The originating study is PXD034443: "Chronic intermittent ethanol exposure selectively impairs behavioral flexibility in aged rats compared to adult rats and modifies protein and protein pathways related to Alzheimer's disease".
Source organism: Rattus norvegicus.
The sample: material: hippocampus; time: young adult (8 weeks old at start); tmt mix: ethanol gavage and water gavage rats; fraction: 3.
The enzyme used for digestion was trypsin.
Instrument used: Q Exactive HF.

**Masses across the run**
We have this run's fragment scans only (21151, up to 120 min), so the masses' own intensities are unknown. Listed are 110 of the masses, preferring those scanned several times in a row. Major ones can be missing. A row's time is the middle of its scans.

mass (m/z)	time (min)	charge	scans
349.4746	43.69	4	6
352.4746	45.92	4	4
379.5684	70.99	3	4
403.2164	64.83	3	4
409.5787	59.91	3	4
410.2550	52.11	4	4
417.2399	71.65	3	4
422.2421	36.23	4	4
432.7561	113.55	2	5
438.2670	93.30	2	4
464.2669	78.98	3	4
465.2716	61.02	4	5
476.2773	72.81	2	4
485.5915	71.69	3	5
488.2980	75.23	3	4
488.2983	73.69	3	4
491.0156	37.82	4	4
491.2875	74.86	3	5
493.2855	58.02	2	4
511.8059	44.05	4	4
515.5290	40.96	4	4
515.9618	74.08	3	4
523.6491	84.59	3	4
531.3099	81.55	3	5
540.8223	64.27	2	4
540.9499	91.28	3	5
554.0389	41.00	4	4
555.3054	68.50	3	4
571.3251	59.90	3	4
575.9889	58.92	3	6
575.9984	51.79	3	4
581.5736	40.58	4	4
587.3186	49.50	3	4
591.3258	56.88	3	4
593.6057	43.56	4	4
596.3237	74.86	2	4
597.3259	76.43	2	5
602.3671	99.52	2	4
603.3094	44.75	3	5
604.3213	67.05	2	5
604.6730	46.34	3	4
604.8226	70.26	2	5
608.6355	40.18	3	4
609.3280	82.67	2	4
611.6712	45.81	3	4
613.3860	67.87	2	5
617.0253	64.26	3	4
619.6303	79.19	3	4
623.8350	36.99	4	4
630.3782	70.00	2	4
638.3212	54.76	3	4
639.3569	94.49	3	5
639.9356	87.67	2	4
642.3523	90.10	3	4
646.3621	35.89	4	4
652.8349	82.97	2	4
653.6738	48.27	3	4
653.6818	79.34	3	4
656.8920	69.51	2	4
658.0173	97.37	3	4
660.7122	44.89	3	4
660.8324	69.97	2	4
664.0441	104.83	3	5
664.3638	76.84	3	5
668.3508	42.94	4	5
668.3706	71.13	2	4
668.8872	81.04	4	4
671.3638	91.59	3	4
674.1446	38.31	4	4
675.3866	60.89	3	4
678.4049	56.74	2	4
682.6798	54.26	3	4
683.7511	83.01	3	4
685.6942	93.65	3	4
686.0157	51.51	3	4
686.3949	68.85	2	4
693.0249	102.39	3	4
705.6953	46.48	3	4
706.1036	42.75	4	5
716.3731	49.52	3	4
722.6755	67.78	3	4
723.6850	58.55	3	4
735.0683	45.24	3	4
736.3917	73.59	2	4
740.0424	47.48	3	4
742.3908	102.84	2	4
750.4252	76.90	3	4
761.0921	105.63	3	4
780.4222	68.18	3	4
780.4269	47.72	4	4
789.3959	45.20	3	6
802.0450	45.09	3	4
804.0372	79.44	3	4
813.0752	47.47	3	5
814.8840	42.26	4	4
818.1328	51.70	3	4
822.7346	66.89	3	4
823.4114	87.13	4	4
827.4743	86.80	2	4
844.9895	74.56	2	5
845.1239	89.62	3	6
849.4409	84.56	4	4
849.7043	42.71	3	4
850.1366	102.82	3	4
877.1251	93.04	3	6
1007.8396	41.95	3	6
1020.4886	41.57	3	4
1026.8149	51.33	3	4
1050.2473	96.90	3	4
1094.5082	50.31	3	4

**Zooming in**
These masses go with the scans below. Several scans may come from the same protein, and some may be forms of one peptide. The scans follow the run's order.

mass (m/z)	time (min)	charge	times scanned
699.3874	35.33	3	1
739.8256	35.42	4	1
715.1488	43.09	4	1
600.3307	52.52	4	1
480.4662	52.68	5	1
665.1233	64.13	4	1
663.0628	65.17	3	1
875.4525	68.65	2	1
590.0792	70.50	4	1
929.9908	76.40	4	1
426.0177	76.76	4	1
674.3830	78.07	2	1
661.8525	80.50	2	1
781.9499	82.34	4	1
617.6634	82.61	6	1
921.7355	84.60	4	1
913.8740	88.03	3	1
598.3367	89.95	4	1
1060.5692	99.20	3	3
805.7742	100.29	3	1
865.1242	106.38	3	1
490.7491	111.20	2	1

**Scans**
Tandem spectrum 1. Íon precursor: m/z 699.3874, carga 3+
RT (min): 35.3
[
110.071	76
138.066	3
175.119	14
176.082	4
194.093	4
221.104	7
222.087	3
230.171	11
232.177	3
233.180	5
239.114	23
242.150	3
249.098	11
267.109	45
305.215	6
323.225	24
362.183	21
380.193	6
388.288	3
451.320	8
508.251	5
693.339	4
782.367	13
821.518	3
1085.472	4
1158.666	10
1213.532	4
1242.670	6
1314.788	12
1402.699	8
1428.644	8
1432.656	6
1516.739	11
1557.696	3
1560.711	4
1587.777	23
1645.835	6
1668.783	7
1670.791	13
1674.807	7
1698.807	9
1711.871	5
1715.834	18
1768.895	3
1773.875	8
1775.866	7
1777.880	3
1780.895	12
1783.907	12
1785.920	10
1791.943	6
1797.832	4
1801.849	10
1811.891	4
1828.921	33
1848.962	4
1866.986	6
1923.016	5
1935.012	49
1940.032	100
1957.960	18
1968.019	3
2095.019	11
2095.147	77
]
ID: [TMTpro]-GSSMDSSEQK[TMTpro]K[TMTpro] (90%)
Ions assigned: 305.215 [cleaved tag], 451.320 [y1], 782.367 [b5], 1085.472 [b8], 1213.532 [b9], 1314.788 [y6], 1645.835 [b10]

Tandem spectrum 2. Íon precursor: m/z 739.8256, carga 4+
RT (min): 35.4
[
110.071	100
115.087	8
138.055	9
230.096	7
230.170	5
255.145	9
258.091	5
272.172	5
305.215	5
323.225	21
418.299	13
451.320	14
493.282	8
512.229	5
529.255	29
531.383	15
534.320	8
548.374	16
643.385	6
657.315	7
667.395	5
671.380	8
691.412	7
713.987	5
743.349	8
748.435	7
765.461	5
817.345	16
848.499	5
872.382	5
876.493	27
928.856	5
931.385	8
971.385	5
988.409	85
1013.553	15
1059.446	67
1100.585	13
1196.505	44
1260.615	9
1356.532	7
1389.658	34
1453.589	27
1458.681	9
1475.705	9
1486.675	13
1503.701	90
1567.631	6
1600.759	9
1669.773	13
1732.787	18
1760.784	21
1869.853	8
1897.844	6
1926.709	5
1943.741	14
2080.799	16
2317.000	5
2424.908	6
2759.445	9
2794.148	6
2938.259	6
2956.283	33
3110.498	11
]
ID: [TMTpro]-LLC[Carbamidomethyl]GQHSC[Carbamidomethyl]ENPC[Carbamidomethyl]HAGNC[Carbamidomethyl]QPC[Carbamidomethyl]PR (99%)
Ions assigned: 110.071 [imm(H)], 230.096 [int PC[Carbamidomethyl]-CO], 255.145 [y2-NH3], 258.091 [int PC[Carbamidomethyl]], 272.172 [y2], 305.215 [cleaved tag], 418.299 [b1], 512.229 [y4-NH3], 529.255 [y4], 531.383 [b2], 657.315 [y5], 691.412 [b3], 713.987 [b16+++], 743.349 [b10-H2O++], 748.435 [b4], 817.345 [y6], 848.499 [a5], 872.382 [b12-NH3++], 876.493 [b5], 928.856 [y15++], 931.385 [y7], 971.385 [y8-NH3], 988.409 [y8], 1013.553 [b6], 1059.446 [y9], 1100.585 [b7], 1196.505 [y10], 1260.615 [b8], 1356.532 [y11], 1389.658 [b9], 1453.589 [y12], 1475.705 [a10], 1486.675 [b10-NH3], 1503.701 [b10], 1567.631 [y13], 1600.759 [b11], 1732.787 [a12], 1760.784 [b12], 1869.853 [a13], 1897.844 [b13], 1926.709 [y16-NH3], 1943.741 [y16], 2080.799 [y17], 2956.283 [precursor]

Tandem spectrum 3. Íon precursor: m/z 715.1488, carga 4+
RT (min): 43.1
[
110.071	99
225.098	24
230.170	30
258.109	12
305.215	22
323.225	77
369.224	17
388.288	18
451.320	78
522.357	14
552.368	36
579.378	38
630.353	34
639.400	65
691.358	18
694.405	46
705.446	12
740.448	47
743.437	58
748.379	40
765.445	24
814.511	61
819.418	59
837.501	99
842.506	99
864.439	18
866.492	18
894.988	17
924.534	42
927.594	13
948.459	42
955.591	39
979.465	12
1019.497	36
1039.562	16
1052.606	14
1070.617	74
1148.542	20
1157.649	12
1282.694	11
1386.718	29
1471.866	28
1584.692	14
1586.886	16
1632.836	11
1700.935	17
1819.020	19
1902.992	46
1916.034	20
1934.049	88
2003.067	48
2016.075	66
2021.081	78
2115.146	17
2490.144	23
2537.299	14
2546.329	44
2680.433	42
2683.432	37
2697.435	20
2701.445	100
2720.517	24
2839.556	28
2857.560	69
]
ID: [TMTpro]-HSTIVLDSNDK[TMTpro]DSPTSTK[TMTpro] (99%)
Ions assigned: 110.071 [imm(H)], 305.215 [cleaved tag], 451.320 [y1], 552.368 [y2], 630.353 [b3], 639.400 [y3], 740.448 [y4], 743.437 [b4], 814.511 [a5], 837.501 [y5], 842.506 [b5], 924.534 [y6], 927.594 [a6], 955.591 [b6], 1039.562 [y7], 1052.606 [b7-H2O], 1070.617 [b7], 1157.649 [b8], 1386.718 [b10], 1471.866 [y8], 1586.886 [y9], 1700.935 [y10], 1819.020 [b11], 1902.992 [y12], 1916.034 [b12-H2O], 1934.049 [b12], 2003.067 [b13-H2O], 2016.075 [y13], 2021.081 [b13], 2115.146 [y14], 2857.560 [precursor]

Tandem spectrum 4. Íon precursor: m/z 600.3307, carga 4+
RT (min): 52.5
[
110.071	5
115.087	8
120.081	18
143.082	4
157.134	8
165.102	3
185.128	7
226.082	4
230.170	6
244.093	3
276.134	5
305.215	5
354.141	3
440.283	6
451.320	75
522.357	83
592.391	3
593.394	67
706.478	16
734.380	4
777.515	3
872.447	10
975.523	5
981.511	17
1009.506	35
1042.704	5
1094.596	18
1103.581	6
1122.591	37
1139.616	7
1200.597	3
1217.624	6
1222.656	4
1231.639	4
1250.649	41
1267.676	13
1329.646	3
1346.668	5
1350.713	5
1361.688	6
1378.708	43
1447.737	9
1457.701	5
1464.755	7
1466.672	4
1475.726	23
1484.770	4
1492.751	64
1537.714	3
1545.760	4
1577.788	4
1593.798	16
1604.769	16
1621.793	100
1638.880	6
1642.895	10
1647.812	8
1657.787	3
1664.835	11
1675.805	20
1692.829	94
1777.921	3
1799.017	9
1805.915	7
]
ID: [TMTpro]-FQEYHIQQNEALAAK[TMTpro] (99%)
Ions assigned: 110.071 [imm(H)], 115.087 [int AA-CO], 120.081 [imm(F)], 143.082 [int AA], 157.134 [int AL-CO], 185.128 [int AL], 226.082 [int NE-H2O], 244.093 [int NE], 305.215 [cleaved tag], 451.320 [y1], 522.357 [y2], 593.394 [y3], 706.478 [y4], 777.515 [y5], 872.447 [b4], 981.511 [a5], 1009.506 [b5], 1094.596 [a6], 1122.591 [b6], 1222.656 [a7], 1250.649 [b7], 1350.713 [a8], 1361.688 [b8-NH3], 1378.708 [b8], 1464.755 [a9], 1475.726 [b9-NH3], 1492.751 [b9], 1593.798 [a10], 1604.769 [b10-NH3], 1621.793 [b10], 1664.835 [a11], 1675.805 [b11-NH3], 1692.829 [b11], 1777.921 [a12], 1805.915 [b12]

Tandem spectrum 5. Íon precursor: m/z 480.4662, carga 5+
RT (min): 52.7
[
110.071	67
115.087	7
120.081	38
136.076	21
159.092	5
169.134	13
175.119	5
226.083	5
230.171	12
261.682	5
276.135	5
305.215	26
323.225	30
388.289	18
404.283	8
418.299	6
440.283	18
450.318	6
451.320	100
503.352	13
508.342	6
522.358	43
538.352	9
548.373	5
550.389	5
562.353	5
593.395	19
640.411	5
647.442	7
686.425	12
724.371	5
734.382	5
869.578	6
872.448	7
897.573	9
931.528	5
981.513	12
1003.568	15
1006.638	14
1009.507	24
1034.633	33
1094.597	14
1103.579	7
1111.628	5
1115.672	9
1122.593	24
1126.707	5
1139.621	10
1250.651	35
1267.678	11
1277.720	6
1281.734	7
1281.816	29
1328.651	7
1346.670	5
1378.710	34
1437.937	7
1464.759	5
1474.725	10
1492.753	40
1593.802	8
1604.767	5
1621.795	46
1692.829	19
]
Same neutral mass as scan 4, in a different charge state and at about the same time. The peaks in common include scan 4's b7, b8, b9, b10, b11, y1, y2 and y3.
ID: [TMTpro]-FQEYHIQQNEALAAK[TMTpro] (99%)
Ions assigned: 110.071 [imm(H)], 120.081 [imm(F)], 136.076 [imm(Y)], 261.682 [y2++], 305.215 [cleaved tag], 451.320 [y1], 522.358 [y2], 593.395 [y3], 872.448 [b4], 981.513 [a5], 1003.568 [y7-NH3], 1009.507 [b5], 1094.597 [a6], 1122.593 [b6], 1250.651 [b7], 1378.710 [b8], 1464.759 [a9], 1492.753 [b9], 1593.802 [a10], 1604.767 [b10-NH3], 1621.795 [b10], 1692.829 [b11]

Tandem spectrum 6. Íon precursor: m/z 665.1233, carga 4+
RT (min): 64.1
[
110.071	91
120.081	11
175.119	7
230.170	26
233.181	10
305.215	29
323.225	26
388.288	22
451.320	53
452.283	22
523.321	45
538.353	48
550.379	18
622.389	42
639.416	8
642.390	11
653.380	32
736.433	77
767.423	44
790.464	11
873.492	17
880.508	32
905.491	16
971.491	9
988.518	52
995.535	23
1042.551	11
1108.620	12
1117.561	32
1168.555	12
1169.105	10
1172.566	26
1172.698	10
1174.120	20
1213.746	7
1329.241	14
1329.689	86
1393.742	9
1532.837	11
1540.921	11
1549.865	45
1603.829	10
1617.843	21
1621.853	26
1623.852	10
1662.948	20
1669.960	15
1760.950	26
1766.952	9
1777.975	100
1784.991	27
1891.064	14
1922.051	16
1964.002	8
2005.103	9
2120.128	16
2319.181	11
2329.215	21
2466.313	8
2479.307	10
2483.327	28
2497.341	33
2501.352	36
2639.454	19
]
ID: [TMTpro]-FAVNHDEK[TMTpro]LDLNDSK[TMTpro] (99%)
Ions assigned: 110.071 [imm(H)], 120.081 [imm(F)], 305.215 [cleaved tag], 451.320 [y1], 452.283 [b1], 523.321 [b2], 538.353 [y2], 622.389 [b3], 653.380 [y3], 736.433 [b4], 767.423 [y4], 790.464 [int DEK[TMTpro]L], 873.492 [b5], 880.508 [y5], 971.491 [b6-NH3], 988.518 [b6], 995.535 [y6], 1108.620 [y7], 1117.561 [b7], 1329.241 [precursor++], 1532.837 [b8-NH3], 1540.921 [y8], 1549.865 [b8], 1662.948 [b9], 1669.960 [y9], 1760.950 [b10-NH3], 1777.975 [b10], 1784.991 [y10], 1891.064 [b11], 1922.051 [y11], 2005.103 [b12], 2120.128 [b13]

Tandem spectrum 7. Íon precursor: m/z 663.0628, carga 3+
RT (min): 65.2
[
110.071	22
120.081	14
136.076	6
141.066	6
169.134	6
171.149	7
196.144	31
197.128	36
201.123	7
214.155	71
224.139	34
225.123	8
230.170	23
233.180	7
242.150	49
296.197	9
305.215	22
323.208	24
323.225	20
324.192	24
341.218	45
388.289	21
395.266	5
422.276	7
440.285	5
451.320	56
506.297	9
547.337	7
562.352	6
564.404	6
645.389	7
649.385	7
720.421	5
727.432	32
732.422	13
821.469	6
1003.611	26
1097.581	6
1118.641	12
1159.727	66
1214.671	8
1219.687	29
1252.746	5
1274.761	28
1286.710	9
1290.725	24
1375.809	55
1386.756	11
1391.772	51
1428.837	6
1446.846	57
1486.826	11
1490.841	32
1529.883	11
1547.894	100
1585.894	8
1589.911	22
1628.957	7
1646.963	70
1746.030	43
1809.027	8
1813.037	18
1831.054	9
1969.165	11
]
ID: QLVVTATDK[TMTpro]FEK[TMTpro] (99%)
Ions assigned: 120.081 [imm(F)], 201.123 [int VT], 214.155 [a2], 224.139 [b2-H2O], 225.123 [b2-NH3], 242.150 [b2], 305.215 [cleaved tag], 323.208 [b3-H2O], 324.192 [b3-NH3], 341.218 [b3], 422.276 [b4-H2O], 440.285 [b4], 451.320 [y1], 562.352 [y2-H2O], 649.385 [int TDK[TMTpro]], 720.421 [int ATDK[TMTpro]], 727.432 [y3], 1159.727 [y4], 1274.761 [y5], 1375.809 [y6], 1428.837 [y7-H2O], 1446.846 [y7], 1529.883 [y8-H2O], 1547.894 [y8], 1628.957 [y9-H2O], 1646.963 [y9], 1746.030 [y10]

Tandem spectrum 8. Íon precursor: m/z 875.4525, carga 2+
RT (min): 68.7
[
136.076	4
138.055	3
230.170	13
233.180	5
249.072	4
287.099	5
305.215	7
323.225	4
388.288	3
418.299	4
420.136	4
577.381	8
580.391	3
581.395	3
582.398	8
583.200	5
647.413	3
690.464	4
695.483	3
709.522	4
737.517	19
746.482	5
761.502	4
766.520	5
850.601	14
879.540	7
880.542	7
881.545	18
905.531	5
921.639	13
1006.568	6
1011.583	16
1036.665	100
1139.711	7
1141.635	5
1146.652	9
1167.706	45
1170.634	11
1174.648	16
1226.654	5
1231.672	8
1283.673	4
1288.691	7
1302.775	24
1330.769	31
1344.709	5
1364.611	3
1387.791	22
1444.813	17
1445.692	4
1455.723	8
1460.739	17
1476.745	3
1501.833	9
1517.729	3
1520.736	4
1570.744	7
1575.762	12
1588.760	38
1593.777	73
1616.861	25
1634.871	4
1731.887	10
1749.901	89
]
ID: [TMTpro]-K[TMTpro]LADMYGGGDD (99%)
Ions assigned: 136.076 [imm(Y)], 249.072 [y2], 287.099 [int GGGD], 305.215 [cleaved tag], 420.136 [y5], 583.200 [y6], 709.522 [a1], 737.517 [b1], 850.601 [b2], 921.639 [b3], 1036.665 [b4], 1139.711 [a5], 1167.706 [b5], 1302.775 [a6], 1330.769 [b6], 1387.791 [b7], 1444.813 [b8], 1501.833 [b9], 1616.861 [b10], 1749.901 [precursor]

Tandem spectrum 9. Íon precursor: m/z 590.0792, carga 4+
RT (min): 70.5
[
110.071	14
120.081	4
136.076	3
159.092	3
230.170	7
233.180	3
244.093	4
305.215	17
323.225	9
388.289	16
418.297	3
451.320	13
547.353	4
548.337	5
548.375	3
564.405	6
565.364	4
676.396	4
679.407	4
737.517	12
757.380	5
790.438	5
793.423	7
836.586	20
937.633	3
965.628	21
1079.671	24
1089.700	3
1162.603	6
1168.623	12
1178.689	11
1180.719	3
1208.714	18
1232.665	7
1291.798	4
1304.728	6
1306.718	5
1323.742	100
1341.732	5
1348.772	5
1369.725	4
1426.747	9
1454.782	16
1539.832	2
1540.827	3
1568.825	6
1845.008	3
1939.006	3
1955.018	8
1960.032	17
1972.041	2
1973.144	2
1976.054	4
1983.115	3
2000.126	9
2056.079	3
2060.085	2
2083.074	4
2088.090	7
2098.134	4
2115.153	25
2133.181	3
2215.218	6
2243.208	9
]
ID: no reliable match

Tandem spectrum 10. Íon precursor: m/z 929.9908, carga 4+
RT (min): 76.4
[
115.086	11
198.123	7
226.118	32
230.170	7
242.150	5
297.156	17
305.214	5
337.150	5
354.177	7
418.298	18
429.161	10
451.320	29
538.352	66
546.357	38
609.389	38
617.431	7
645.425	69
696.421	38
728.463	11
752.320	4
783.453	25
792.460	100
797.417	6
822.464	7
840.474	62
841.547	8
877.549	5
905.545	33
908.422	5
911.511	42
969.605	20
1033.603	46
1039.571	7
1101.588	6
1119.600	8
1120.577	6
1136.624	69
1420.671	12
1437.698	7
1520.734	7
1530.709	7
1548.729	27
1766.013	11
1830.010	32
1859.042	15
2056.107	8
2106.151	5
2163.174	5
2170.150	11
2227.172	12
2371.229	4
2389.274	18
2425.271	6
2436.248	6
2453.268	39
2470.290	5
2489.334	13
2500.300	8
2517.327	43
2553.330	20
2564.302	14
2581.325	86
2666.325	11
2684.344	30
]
ID: [TMTpro]-LQVM[Oxidation]IQPSEDIVRPENGPEQPQAGSSASK[TMTpro] (99%)
Ions assigned: 198.123 [int QP-CO], 226.118 [int QP], 242.150 [int IQ], 297.156 [int PQA], 305.214 [cleaved tag], 354.177 [int QPQ], 418.298 [b1], 429.161 [int PSED], 451.320 [y1], 538.352 [y2], 546.357 [b2], 609.389 [y3], 617.431 [a3], 645.425 [b3], 696.421 [y4], 728.463 [b4-CH4SO], 783.453 [y5], 792.460 [b4], 822.464 [y6-H2O], 840.474 [y6], 841.547 [b5-CH4SO], 877.549 [a5], 905.545 [b5], 911.511 [y7], 969.605 [b6-CH4SO], 1033.603 [b6], 1039.571 [y8], 1119.600 [y9-NH3], 1136.624 [y9], 1766.013 [b13-CH4SO], 1830.010 [b13], 2056.107 [b15], 2106.151 [b16-CH4SO], 2163.174 [b17-CH4SO], 2170.150 [b16], 2227.172 [b17], 2371.229 [y20], 2389.274 [b19-CH4SO], 2425.271 [a19], 2436.248 [b19-NH3], 2453.268 [b19], 2517.327 [b20-CH4SO], 2553.330 [a20], 2564.302 [b20-NH3], 2581.325 [b20], 2666.325 [y23-H2O], 2684.344 [y23]

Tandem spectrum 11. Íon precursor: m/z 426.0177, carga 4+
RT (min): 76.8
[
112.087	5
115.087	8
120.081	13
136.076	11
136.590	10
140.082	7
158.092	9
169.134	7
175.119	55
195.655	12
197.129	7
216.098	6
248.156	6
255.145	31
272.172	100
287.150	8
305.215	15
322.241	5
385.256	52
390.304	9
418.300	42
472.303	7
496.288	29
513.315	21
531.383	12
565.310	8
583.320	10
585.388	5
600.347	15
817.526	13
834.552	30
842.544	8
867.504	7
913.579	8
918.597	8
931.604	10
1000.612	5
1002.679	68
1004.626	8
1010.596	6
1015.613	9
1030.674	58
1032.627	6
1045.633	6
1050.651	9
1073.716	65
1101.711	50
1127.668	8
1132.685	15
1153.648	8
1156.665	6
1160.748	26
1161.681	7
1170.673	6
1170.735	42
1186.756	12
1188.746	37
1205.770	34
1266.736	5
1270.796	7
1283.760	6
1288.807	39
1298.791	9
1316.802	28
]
ID: [TMTpro]-ILFRPVASQLPR (99%)
Ions assigned: 112.087 [imm(R-NH3)], 120.081 [imm(F)], 136.590 [y2++], 158.092 [y1-NH3], 169.134 [int PV-CO], 175.119 [y1], 197.129 [int PV], 216.098 [int SQ], 255.145 [y2-NH3], 272.172 [y2], 305.215 [cleaved tag], 385.256 [y3], 390.304 [a1], 418.300 [b1], 496.288 [y4-NH3], 513.315 [y4], 531.383 [b2], 583.320 [y5-NH3], 600.347 [y5], 817.526 [b4-NH3], 834.552 [b4], 867.504 [y8], 931.604 [b5], 1002.679 [a6], 1030.674 [b6], 1073.716 [a7], 1101.711 [b7], 1153.648 [y10-NH3], 1160.748 [a8], 1170.673 [y10], 1170.735 [b8-H2O], 1188.746 [b8], 1266.736 [y11-NH3], 1283.760 [y11], 1288.807 [a9], 1298.791 [b9-H2O], 1316.802 [b9]

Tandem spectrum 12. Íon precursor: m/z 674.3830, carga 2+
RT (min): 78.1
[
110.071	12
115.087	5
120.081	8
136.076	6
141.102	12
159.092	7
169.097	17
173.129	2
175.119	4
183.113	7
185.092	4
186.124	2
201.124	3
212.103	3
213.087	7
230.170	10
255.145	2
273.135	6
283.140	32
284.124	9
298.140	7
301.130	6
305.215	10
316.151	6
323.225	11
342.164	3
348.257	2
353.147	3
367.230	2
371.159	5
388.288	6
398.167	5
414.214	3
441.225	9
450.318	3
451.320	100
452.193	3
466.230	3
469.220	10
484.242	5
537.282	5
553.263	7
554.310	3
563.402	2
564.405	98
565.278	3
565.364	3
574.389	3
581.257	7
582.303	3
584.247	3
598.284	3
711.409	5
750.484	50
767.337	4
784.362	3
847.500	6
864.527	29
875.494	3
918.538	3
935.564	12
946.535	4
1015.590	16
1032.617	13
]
ID: LSDPANWLK[TMTpro] (99%)
Ions assigned: 141.102 [int PA-CO], 159.092 [imm(W)], 169.097 [int PA], 173.129 [a2], 183.113 [b2-H2O], 185.092 [int DP-CO], 201.124 [b2], 213.087 [int DP], 273.135 [int NW-CO], 283.140 [int PAN], 284.124 [int DPA], 298.140 [b3-H2O], 301.130 [int NW], 305.215 [cleaved tag], 316.151 [b3], 371.159 [int SDPA], 398.167 [int DPAN], 414.214 [int NWL], 451.320 [y1], 466.230 [b5-H2O], 469.220 [int PANW], 484.242 [b5], 564.405 [y2], 581.257 [b6-NH3], 582.303 [int PANWL], 598.284 [b6], 750.484 [y3], 767.337 [b7-NH3], 784.362 [b7], 847.500 [y4-NH3], 864.527 [y4], 918.538 [y5-NH3], 935.564 [y5], 1015.590 [y6-NH3], 1032.617 [y6]

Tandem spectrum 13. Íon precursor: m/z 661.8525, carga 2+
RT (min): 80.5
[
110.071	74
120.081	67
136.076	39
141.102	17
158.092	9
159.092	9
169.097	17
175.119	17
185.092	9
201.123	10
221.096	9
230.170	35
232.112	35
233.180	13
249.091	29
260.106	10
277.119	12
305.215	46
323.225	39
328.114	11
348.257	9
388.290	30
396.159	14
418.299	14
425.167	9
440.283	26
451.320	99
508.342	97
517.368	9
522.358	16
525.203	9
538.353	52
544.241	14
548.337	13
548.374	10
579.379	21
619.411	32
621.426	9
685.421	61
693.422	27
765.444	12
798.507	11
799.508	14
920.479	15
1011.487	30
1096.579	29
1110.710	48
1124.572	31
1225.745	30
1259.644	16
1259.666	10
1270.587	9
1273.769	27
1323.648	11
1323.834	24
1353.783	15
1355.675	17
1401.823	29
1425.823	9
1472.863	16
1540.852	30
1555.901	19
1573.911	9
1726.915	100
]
ID: M[Oxidation]TFELFSK[TMTpro] (99%)
Ions assigned: 120.081 [imm(F)], 185.092 [b2-CH4SO], 221.096 [a2], 249.091 [b2], 305.215 [cleaved tag], 396.159 [b3], 451.320 [y1], 525.203 [b4], 538.353 [y2], 685.421 [y3], 798.507 [y4]

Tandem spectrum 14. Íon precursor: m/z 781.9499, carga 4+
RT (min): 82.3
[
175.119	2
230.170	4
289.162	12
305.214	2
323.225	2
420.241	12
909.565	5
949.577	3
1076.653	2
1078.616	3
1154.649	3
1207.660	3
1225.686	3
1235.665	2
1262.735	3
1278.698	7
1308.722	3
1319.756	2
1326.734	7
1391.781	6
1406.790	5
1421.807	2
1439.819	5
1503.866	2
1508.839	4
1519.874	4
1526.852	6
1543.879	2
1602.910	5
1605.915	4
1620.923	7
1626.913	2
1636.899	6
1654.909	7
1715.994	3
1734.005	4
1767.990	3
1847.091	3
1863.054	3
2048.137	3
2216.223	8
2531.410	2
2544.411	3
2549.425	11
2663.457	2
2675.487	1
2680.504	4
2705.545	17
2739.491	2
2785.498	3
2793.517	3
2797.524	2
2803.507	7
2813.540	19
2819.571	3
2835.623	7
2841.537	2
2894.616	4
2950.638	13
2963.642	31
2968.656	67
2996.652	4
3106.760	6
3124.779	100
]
ID: [TMTpro]-N[Deamidated]GK[TMTpro]PAGQGSITILAEEIK[TMTpro]DNR (99%)
Ions assigned: 175.119 [y1], 289.162 [y2], 305.214 [cleaved tag], 420.241 [b1], 909.565 [b3], 949.577 [y5], 1078.616 [y6], 1207.660 [y7], 1262.735 [b7], 1278.698 [y8], 1319.756 [b8], 1391.781 [y9], 1406.790 [b9], 1519.874 [b10], 1602.910 [b11-H2O], 1605.915 [y11], 1620.923 [b11], 1715.994 [b12-H2O], 1734.005 [b12], 1847.091 [b13], 1863.054 [y14], 2048.137 [y16], 2216.223 [y18], 2705.545 [y20], 3124.779 [precursor]

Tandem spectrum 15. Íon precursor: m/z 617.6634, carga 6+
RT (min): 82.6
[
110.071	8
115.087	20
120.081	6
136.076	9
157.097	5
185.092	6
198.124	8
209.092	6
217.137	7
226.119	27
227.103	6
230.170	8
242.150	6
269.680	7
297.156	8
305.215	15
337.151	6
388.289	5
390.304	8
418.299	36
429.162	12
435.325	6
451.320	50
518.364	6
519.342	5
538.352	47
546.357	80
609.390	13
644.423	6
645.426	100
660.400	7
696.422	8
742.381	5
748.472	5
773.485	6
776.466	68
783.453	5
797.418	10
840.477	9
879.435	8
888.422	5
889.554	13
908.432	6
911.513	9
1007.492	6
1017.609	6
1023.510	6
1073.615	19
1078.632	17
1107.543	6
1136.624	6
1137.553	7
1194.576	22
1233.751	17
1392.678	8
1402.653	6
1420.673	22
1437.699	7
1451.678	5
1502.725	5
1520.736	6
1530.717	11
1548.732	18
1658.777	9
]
Against scan 10, the neutral mass is about 16.00 Da lighter. Recurring here: that scan's y1, y2, y3, y4, y5, y6, y7 and y9. Shifted by that mass: that scan's b4 to 776.466, b5 to 889.554, b6 to 1017.609.
ID: [TMTpro]-LQVMIQPSEDIVRPENGPEQPQAGSSASK[TMTpro] (99%)
Ions assigned: 157.097 [int PS-CO], 185.092 [int PS], 198.124 [int QP-CO], 209.092 [int PE-H2O], 226.119 [int QP], 227.103 [int PE], 242.150 [int IQ], 269.680 [y2++], 297.156 [int PQA], 305.215 [cleaved tag], 390.304 [a1], 418.299 [b1], 429.162 [int PSED], 451.320 [y1], 518.364 [a2], 538.352 [y2], 546.357 [b2], 609.390 [y3], 645.426 [b3], 696.422 [y4], 748.472 [a4], 776.466 [b4], 783.453 [y5], 840.477 [y6], 889.554 [b5], 911.513 [y7], 1017.609 [b6], 1136.624 [y9]

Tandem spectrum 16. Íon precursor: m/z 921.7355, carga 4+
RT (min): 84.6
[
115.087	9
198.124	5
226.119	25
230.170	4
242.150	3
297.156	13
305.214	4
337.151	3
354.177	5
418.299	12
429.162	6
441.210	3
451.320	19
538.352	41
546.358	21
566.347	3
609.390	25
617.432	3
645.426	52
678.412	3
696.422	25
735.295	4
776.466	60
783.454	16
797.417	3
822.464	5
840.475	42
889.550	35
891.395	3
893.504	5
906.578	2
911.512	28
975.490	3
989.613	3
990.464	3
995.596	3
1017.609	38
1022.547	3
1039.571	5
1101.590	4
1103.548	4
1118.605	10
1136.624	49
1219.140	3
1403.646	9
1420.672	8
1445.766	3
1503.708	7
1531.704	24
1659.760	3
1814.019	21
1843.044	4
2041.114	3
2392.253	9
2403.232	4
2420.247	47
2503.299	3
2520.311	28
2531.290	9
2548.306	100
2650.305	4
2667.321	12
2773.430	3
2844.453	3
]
Compared with scan 15, the neutral mass is about 17.02 Da lighter. Recurring here: scan 15's y1, y2, y3, y4, y5, y6, y7 and y9.
ID: [TMTpro]-LQVMIQPSEDIVRPENGPEQ[Ammonia-loss]PQAGSSASK[TMTpro] (55%); alternatively [TMTpro]-LQVMIQPSEDIVRPEN[Ammonia-loss]GPEQPQAGSSASK[TMTpro] (15%); alternatively other (30%)
The doubt is over which residue is modified.
Ions assigned (first sequence): 198.124 [int QP-CO], 226.119 [int QP], 242.150 [int IQ], 297.156 [int PQA], 305.214 [cleaved tag], 337.151 [int Q[Ammonia-loss]PQ], 354.177 [int PQAG], 418.299 [b1], 429.162 [int PSED], 441.210 [int PQAGS], 451.320 [y1], 538.352 [y2], 546.358 [b2], 609.390 [y3], 617.432 [a3], 645.426 [b3], 678.412 [y4-H2O], 696.422 [y4], 776.466 [b4], 783.454 [y5], 822.464 [y6-H2O], 840.475 [y6], 889.550 [b5], 893.504 [y7-H2O], 911.512 [y7], 989.613 [a6], 1017.609 [b6], 1022.547 [y8-NH3], 1039.571 [y8], 1118.605 [y9-H2O], 1136.624 [y9], 1219.140 [b19++], 1445.766 [b10], 1814.019 [b13], 2420.247 [b19-NH3], 2520.311 [a20], 2531.290 [b20-NH3], 2548.306 [b20], 2650.305 [y23-NH3], 2667.321 [y23], 2773.430 [b22], 2844.453 [b23]

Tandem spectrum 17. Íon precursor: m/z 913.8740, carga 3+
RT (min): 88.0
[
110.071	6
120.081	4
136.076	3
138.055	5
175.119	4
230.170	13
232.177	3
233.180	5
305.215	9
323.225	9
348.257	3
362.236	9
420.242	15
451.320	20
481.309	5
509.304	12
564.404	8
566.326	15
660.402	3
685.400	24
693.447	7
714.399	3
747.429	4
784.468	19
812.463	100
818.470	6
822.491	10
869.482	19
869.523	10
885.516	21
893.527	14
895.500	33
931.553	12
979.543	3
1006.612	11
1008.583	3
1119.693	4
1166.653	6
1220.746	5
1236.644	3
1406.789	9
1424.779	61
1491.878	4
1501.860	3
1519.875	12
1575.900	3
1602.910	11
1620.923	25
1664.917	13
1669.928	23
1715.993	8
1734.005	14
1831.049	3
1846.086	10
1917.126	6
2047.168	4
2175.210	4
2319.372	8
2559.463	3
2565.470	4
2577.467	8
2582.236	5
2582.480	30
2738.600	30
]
Against scan 14, the neutral mass is about 385.17 Da lighter. The peaks in common include scan 14's b1, b9, b10, b11 and b12. Moved by the same mass: that scan's y5 to 564.404 (y2 here), y6 to 693.447 (y3 here), y7 to 822.491 (y4 here), y8 to 893.527 (y5 here), y11 to 1220.746 (y8 here).
ID: [TMTpro]-N[Deamidated]GK[TMTpro]PAGQGSITILAEEIK[TMTpro] (98%)
Ions assigned: 305.215 [cleaved tag], 420.242 [b1], 451.320 [y1], 564.404 [y2], 693.447 [y3], 822.491 [y4], 893.527 [y5], 1006.612 [b4], 1119.693 [y7], 1220.746 [y8], 1406.789 [b9], 1491.878 [a10], 1501.860 [b10-H2O], 1519.875 [b10], 1602.910 [b11-H2O], 1620.923 [b11], 1715.993 [b12-H2O], 1734.005 [b12], 1831.049 [y15], 2047.168 [b15]

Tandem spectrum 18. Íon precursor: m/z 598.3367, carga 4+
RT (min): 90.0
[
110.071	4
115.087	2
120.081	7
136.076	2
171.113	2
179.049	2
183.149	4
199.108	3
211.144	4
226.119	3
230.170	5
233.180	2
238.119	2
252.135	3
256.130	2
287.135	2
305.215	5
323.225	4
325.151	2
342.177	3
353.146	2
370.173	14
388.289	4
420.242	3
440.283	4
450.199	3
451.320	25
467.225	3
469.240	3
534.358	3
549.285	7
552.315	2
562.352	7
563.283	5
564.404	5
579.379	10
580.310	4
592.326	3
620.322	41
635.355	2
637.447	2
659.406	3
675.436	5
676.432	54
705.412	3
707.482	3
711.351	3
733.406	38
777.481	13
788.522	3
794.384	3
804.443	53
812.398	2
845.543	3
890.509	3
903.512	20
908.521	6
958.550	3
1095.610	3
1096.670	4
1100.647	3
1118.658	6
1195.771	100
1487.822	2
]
ID: [TMTpro]-DEALAVPTGNPLMTPQK[TMTpro] (99%)
Ions assigned: 171.113 [int AV], 183.149 [int PL-CO], 199.108 [int PT], 211.144 [int PL], 226.119 [int PQ], 238.119 [int PTG-H2O], 256.130 [int PTG], 305.215 [cleaved tag], 370.173 [int PTGN], 420.242 [b1], 451.320 [y1], 467.225 [int PTGNP], 549.285 [b2], 562.352 [y2-NH3], 579.379 [y2], 580.310 [int PTGNPL], 592.326 [a3], 620.322 [b3], 659.406 [y3-NH3], 676.432 [y3], 705.412 [a4], 733.406 [b4], 777.481 [y4], 804.443 [b5], 890.509 [y5-H2O], 903.512 [b6], 908.521 [y5], 1100.647 [y7-H2O], 1118.658 [y7], 1487.822 [y11]

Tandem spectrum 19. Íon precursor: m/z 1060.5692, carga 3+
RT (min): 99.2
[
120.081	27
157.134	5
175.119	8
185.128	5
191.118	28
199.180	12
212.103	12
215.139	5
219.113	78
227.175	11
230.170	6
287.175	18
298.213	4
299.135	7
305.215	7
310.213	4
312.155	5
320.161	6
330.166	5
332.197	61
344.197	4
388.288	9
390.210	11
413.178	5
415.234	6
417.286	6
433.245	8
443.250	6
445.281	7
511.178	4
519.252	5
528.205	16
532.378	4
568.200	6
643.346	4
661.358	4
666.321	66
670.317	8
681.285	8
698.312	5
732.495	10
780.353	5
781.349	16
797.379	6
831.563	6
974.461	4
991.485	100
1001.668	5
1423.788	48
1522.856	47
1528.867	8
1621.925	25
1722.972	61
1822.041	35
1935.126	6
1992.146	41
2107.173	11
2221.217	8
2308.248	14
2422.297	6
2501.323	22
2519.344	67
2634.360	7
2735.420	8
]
ID: FAILTDPNSNDGLVTVVK[TMTpro]PIDFETNR (99%)
Ions assigned: 120.081 [imm(F)], 157.134 [int AI-CO], 175.119 [y1], 185.128 [int AI], 191.118 [a2], 199.180 [int IL-CO], 212.103 [int PN], 215.139 [int LT], 219.113 [b2], 227.175 [int IL], 298.213 [int AIL], 299.135 [int PNS], 305.215 [cleaved tag], 312.155 [int LTD-H2O], 330.166 [int LTD], 332.197 [b3], 390.210 [y3], 413.178 [int PNSN], 417.286 [a4], 443.250 [int ILTD], 445.281 [b4], 519.252 [y4], 528.205 [int PNSND], 532.378 [int VK[TMTpro]], 643.346 [b6-H2O], 661.358 [b6], 666.321 [y5], 732.495 [int TVVK[TMTpro]], 781.349 [y6], 974.461 [y8-NH3], 991.485 [y8], 1423.788 [y9], 1522.856 [y10], 1621.925 [y11], 1722.972 [y12], 1822.041 [y13], 1935.126 [y14], 1992.146 [y15], 2107.173 [y16], 2221.217 [y17], 2308.248 [y18], 2422.297 [y19], 2501.323 [y20-H2O], 2519.344 [y20], 2634.360 [y21], 2735.420 [y22]

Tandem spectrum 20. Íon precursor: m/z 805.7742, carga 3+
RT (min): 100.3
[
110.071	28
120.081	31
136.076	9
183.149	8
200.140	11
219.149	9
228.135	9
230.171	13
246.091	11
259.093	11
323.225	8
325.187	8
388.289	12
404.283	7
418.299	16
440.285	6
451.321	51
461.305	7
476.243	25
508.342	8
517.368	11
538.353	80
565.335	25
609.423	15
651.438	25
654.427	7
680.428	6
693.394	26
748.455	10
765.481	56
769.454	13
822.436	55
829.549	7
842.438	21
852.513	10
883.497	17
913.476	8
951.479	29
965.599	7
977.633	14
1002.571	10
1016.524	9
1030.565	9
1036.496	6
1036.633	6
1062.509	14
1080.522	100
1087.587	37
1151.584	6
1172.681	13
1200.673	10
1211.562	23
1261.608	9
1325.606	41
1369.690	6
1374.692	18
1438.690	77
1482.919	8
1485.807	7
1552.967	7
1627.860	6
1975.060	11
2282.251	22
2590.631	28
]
ID: [TMTpro]-LM[Oxidation]QEEEMNILVNLSK[TMTpro] (99%)
Ions assigned: 200.140 [int NI-CO], 228.135 [int NI], 246.091 [int MN], 259.093 [int EE], 418.299 [b1], 440.285 [int NILV], 451.321 [y1], 538.353 [y2], 565.335 [b2], 651.438 [y3], 693.394 [b3], 748.455 [y4-NH3], 765.481 [y4], 822.436 [b4], 951.479 [b5], 977.633 [y6], 1016.524 [b6-CH4SO], 1062.509 [b6-H2O], 1080.522 [b6], 1211.562 [b7], 1261.608 [b8-CH4SO], 1325.606 [b8], 1374.692 [b9-CH4SO], 1438.690 [b9]

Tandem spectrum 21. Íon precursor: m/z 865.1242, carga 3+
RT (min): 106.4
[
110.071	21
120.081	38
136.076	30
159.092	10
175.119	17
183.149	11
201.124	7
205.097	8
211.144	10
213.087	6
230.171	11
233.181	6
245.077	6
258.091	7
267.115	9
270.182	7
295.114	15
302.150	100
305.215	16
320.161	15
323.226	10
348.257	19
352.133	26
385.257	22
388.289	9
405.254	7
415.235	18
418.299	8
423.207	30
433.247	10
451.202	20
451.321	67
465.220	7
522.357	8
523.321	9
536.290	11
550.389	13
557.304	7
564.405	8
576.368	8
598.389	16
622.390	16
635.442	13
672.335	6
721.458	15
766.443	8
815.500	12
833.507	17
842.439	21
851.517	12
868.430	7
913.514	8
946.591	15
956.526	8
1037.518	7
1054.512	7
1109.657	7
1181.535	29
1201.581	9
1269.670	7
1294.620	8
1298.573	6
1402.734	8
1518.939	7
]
ID: [TMTpro]-TLGLGSLYGEN[Deamidated]DLLGLDGDPLR (85%); alternatively other (15%)
Ions assigned: 136.076 [imm(Y)], 175.119 [y1], 305.215 [cleaved tag], 385.257 [y3], 557.304 [y5], 576.368 [b3], 672.335 [y6], 815.500 [b6-H2O], 833.507 [b6], 842.439 [y8], 946.591 [b7], 1109.657 [b8]

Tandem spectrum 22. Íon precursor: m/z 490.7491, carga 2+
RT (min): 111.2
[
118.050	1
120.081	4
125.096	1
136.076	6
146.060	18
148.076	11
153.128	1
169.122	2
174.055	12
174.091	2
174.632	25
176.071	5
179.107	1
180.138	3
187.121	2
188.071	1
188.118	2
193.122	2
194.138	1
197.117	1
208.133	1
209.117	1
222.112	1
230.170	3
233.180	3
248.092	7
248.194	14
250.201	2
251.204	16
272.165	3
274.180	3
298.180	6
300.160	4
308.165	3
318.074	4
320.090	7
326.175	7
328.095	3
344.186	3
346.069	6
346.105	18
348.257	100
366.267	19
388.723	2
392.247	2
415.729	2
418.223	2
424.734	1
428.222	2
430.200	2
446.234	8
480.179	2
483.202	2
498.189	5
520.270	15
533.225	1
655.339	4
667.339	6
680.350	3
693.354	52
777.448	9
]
ID: no confident match

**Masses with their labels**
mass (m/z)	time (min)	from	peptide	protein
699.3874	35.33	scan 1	[TMTpro]-GSSMDSSEQK[TMTpro]K[TMTpro]	Arhgap12
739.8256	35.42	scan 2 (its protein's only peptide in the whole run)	[TMTpro]-LLC[Carbamidomethyl]GQHSC[Carbamidomethyl]ENPC[Carbamidomethyl]HAGNC[Carbamidomethyl]QPC[Carbamidomethyl]PR	Nfxl1 (rests on one peptide)
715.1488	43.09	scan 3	[TMTpro]-HSTIVLDSNDK[TMTpro]DSPTSTK[TMTpro]	Arhgap12
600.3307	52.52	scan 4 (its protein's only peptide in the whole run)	[TMTpro]-FQEYHIQQNEALAAK[TMTpro]	Timm9 (rests on one peptide)
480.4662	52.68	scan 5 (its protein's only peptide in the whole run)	[TMTpro]-FQEYHIQQNEALAAK[TMTpro]	Timm9 (rests on one peptide)
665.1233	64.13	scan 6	[TMTpro]-FAVNHDEK[TMTpro]LDLNDSK[TMTpro]	Arhgap12
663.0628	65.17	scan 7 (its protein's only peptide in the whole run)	QLVVTATDK[TMTpro]FEK[TMTpro]	Arhgap5 (rests on one peptide)
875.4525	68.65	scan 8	[TMTpro]-K[TMTpro]LADMYGGGDD	Cdh2
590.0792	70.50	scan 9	not assigned	-
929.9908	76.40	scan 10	[TMTpro]-LQVM[Oxidation]IQPSEDIVRPENGPEQPQAGSSASK[TMTpro]	Slc6a1
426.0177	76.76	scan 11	[TMTpro]-ILFRPVASQLPR	Phb1
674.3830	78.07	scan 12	LSDPANWLK[TMTpro]	Cdh2
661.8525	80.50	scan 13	M[Oxidation]TFELFSK[TMTpro]	Gsto1
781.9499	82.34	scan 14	[TMTpro]-N[Deamidated]GK[TMTpro]PAGQGSITILAEEIK[TMTpro]DNR	Cpne3
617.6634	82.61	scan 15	[TMTpro]-LQVMIQPSEDIVRPENGPEQPQAGSSASK[TMTpro]	Slc6a1
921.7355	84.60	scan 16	[TMTpro]-LQVMIQPSEDIVRPENGPEQ[Ammonia-loss]PQAGSSASK[TMTpro] (uncertain)	Slc6a1, if the peptide is right
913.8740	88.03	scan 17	[TMTpro]-N[Deamidated]GK[TMTpro]PAGQGSITILAEEIK[TMTpro]	Cpne3
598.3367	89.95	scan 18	[TMTpro]-DEALAVPTGNPLMTPQK[TMTpro]	Dock9
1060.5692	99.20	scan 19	FAILTDPNSNDGLVTVVK[TMTpro]PIDFETNR	Cdh2
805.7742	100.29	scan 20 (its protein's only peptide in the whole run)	[TMTpro]-LM[Oxidation]QEEEMNILVNLSK[TMTpro]	Pde1a (rests on one peptide)
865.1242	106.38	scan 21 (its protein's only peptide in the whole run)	[TMTpro]-TLGLGSLYGEN[Deamidated]DLLGLDGDPLR	Arhgef11 (rests on one peptide)
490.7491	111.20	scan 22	not assigned	-

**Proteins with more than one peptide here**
- Scans 1, 3 and 6: 3 peptides of Rho GTPase-activating protein 12 (Arhgap12, A0A8I6AN18). These scans cover residues 419-436, 612-622 and 702-716 of its 843 residues.
- Scans 8, 12 and 19: 3 peptides of Cadherin-2 (Cdh2, Q9Z1Y3). These scans cover residues 431-456, 537-545 and 896-906 of its 906 residues.
- Scans 14 and 17: 2 peptides of Copine 3 (Cpne3, D3ZLA3). These scans cover residues 214-234 of its 628 residues.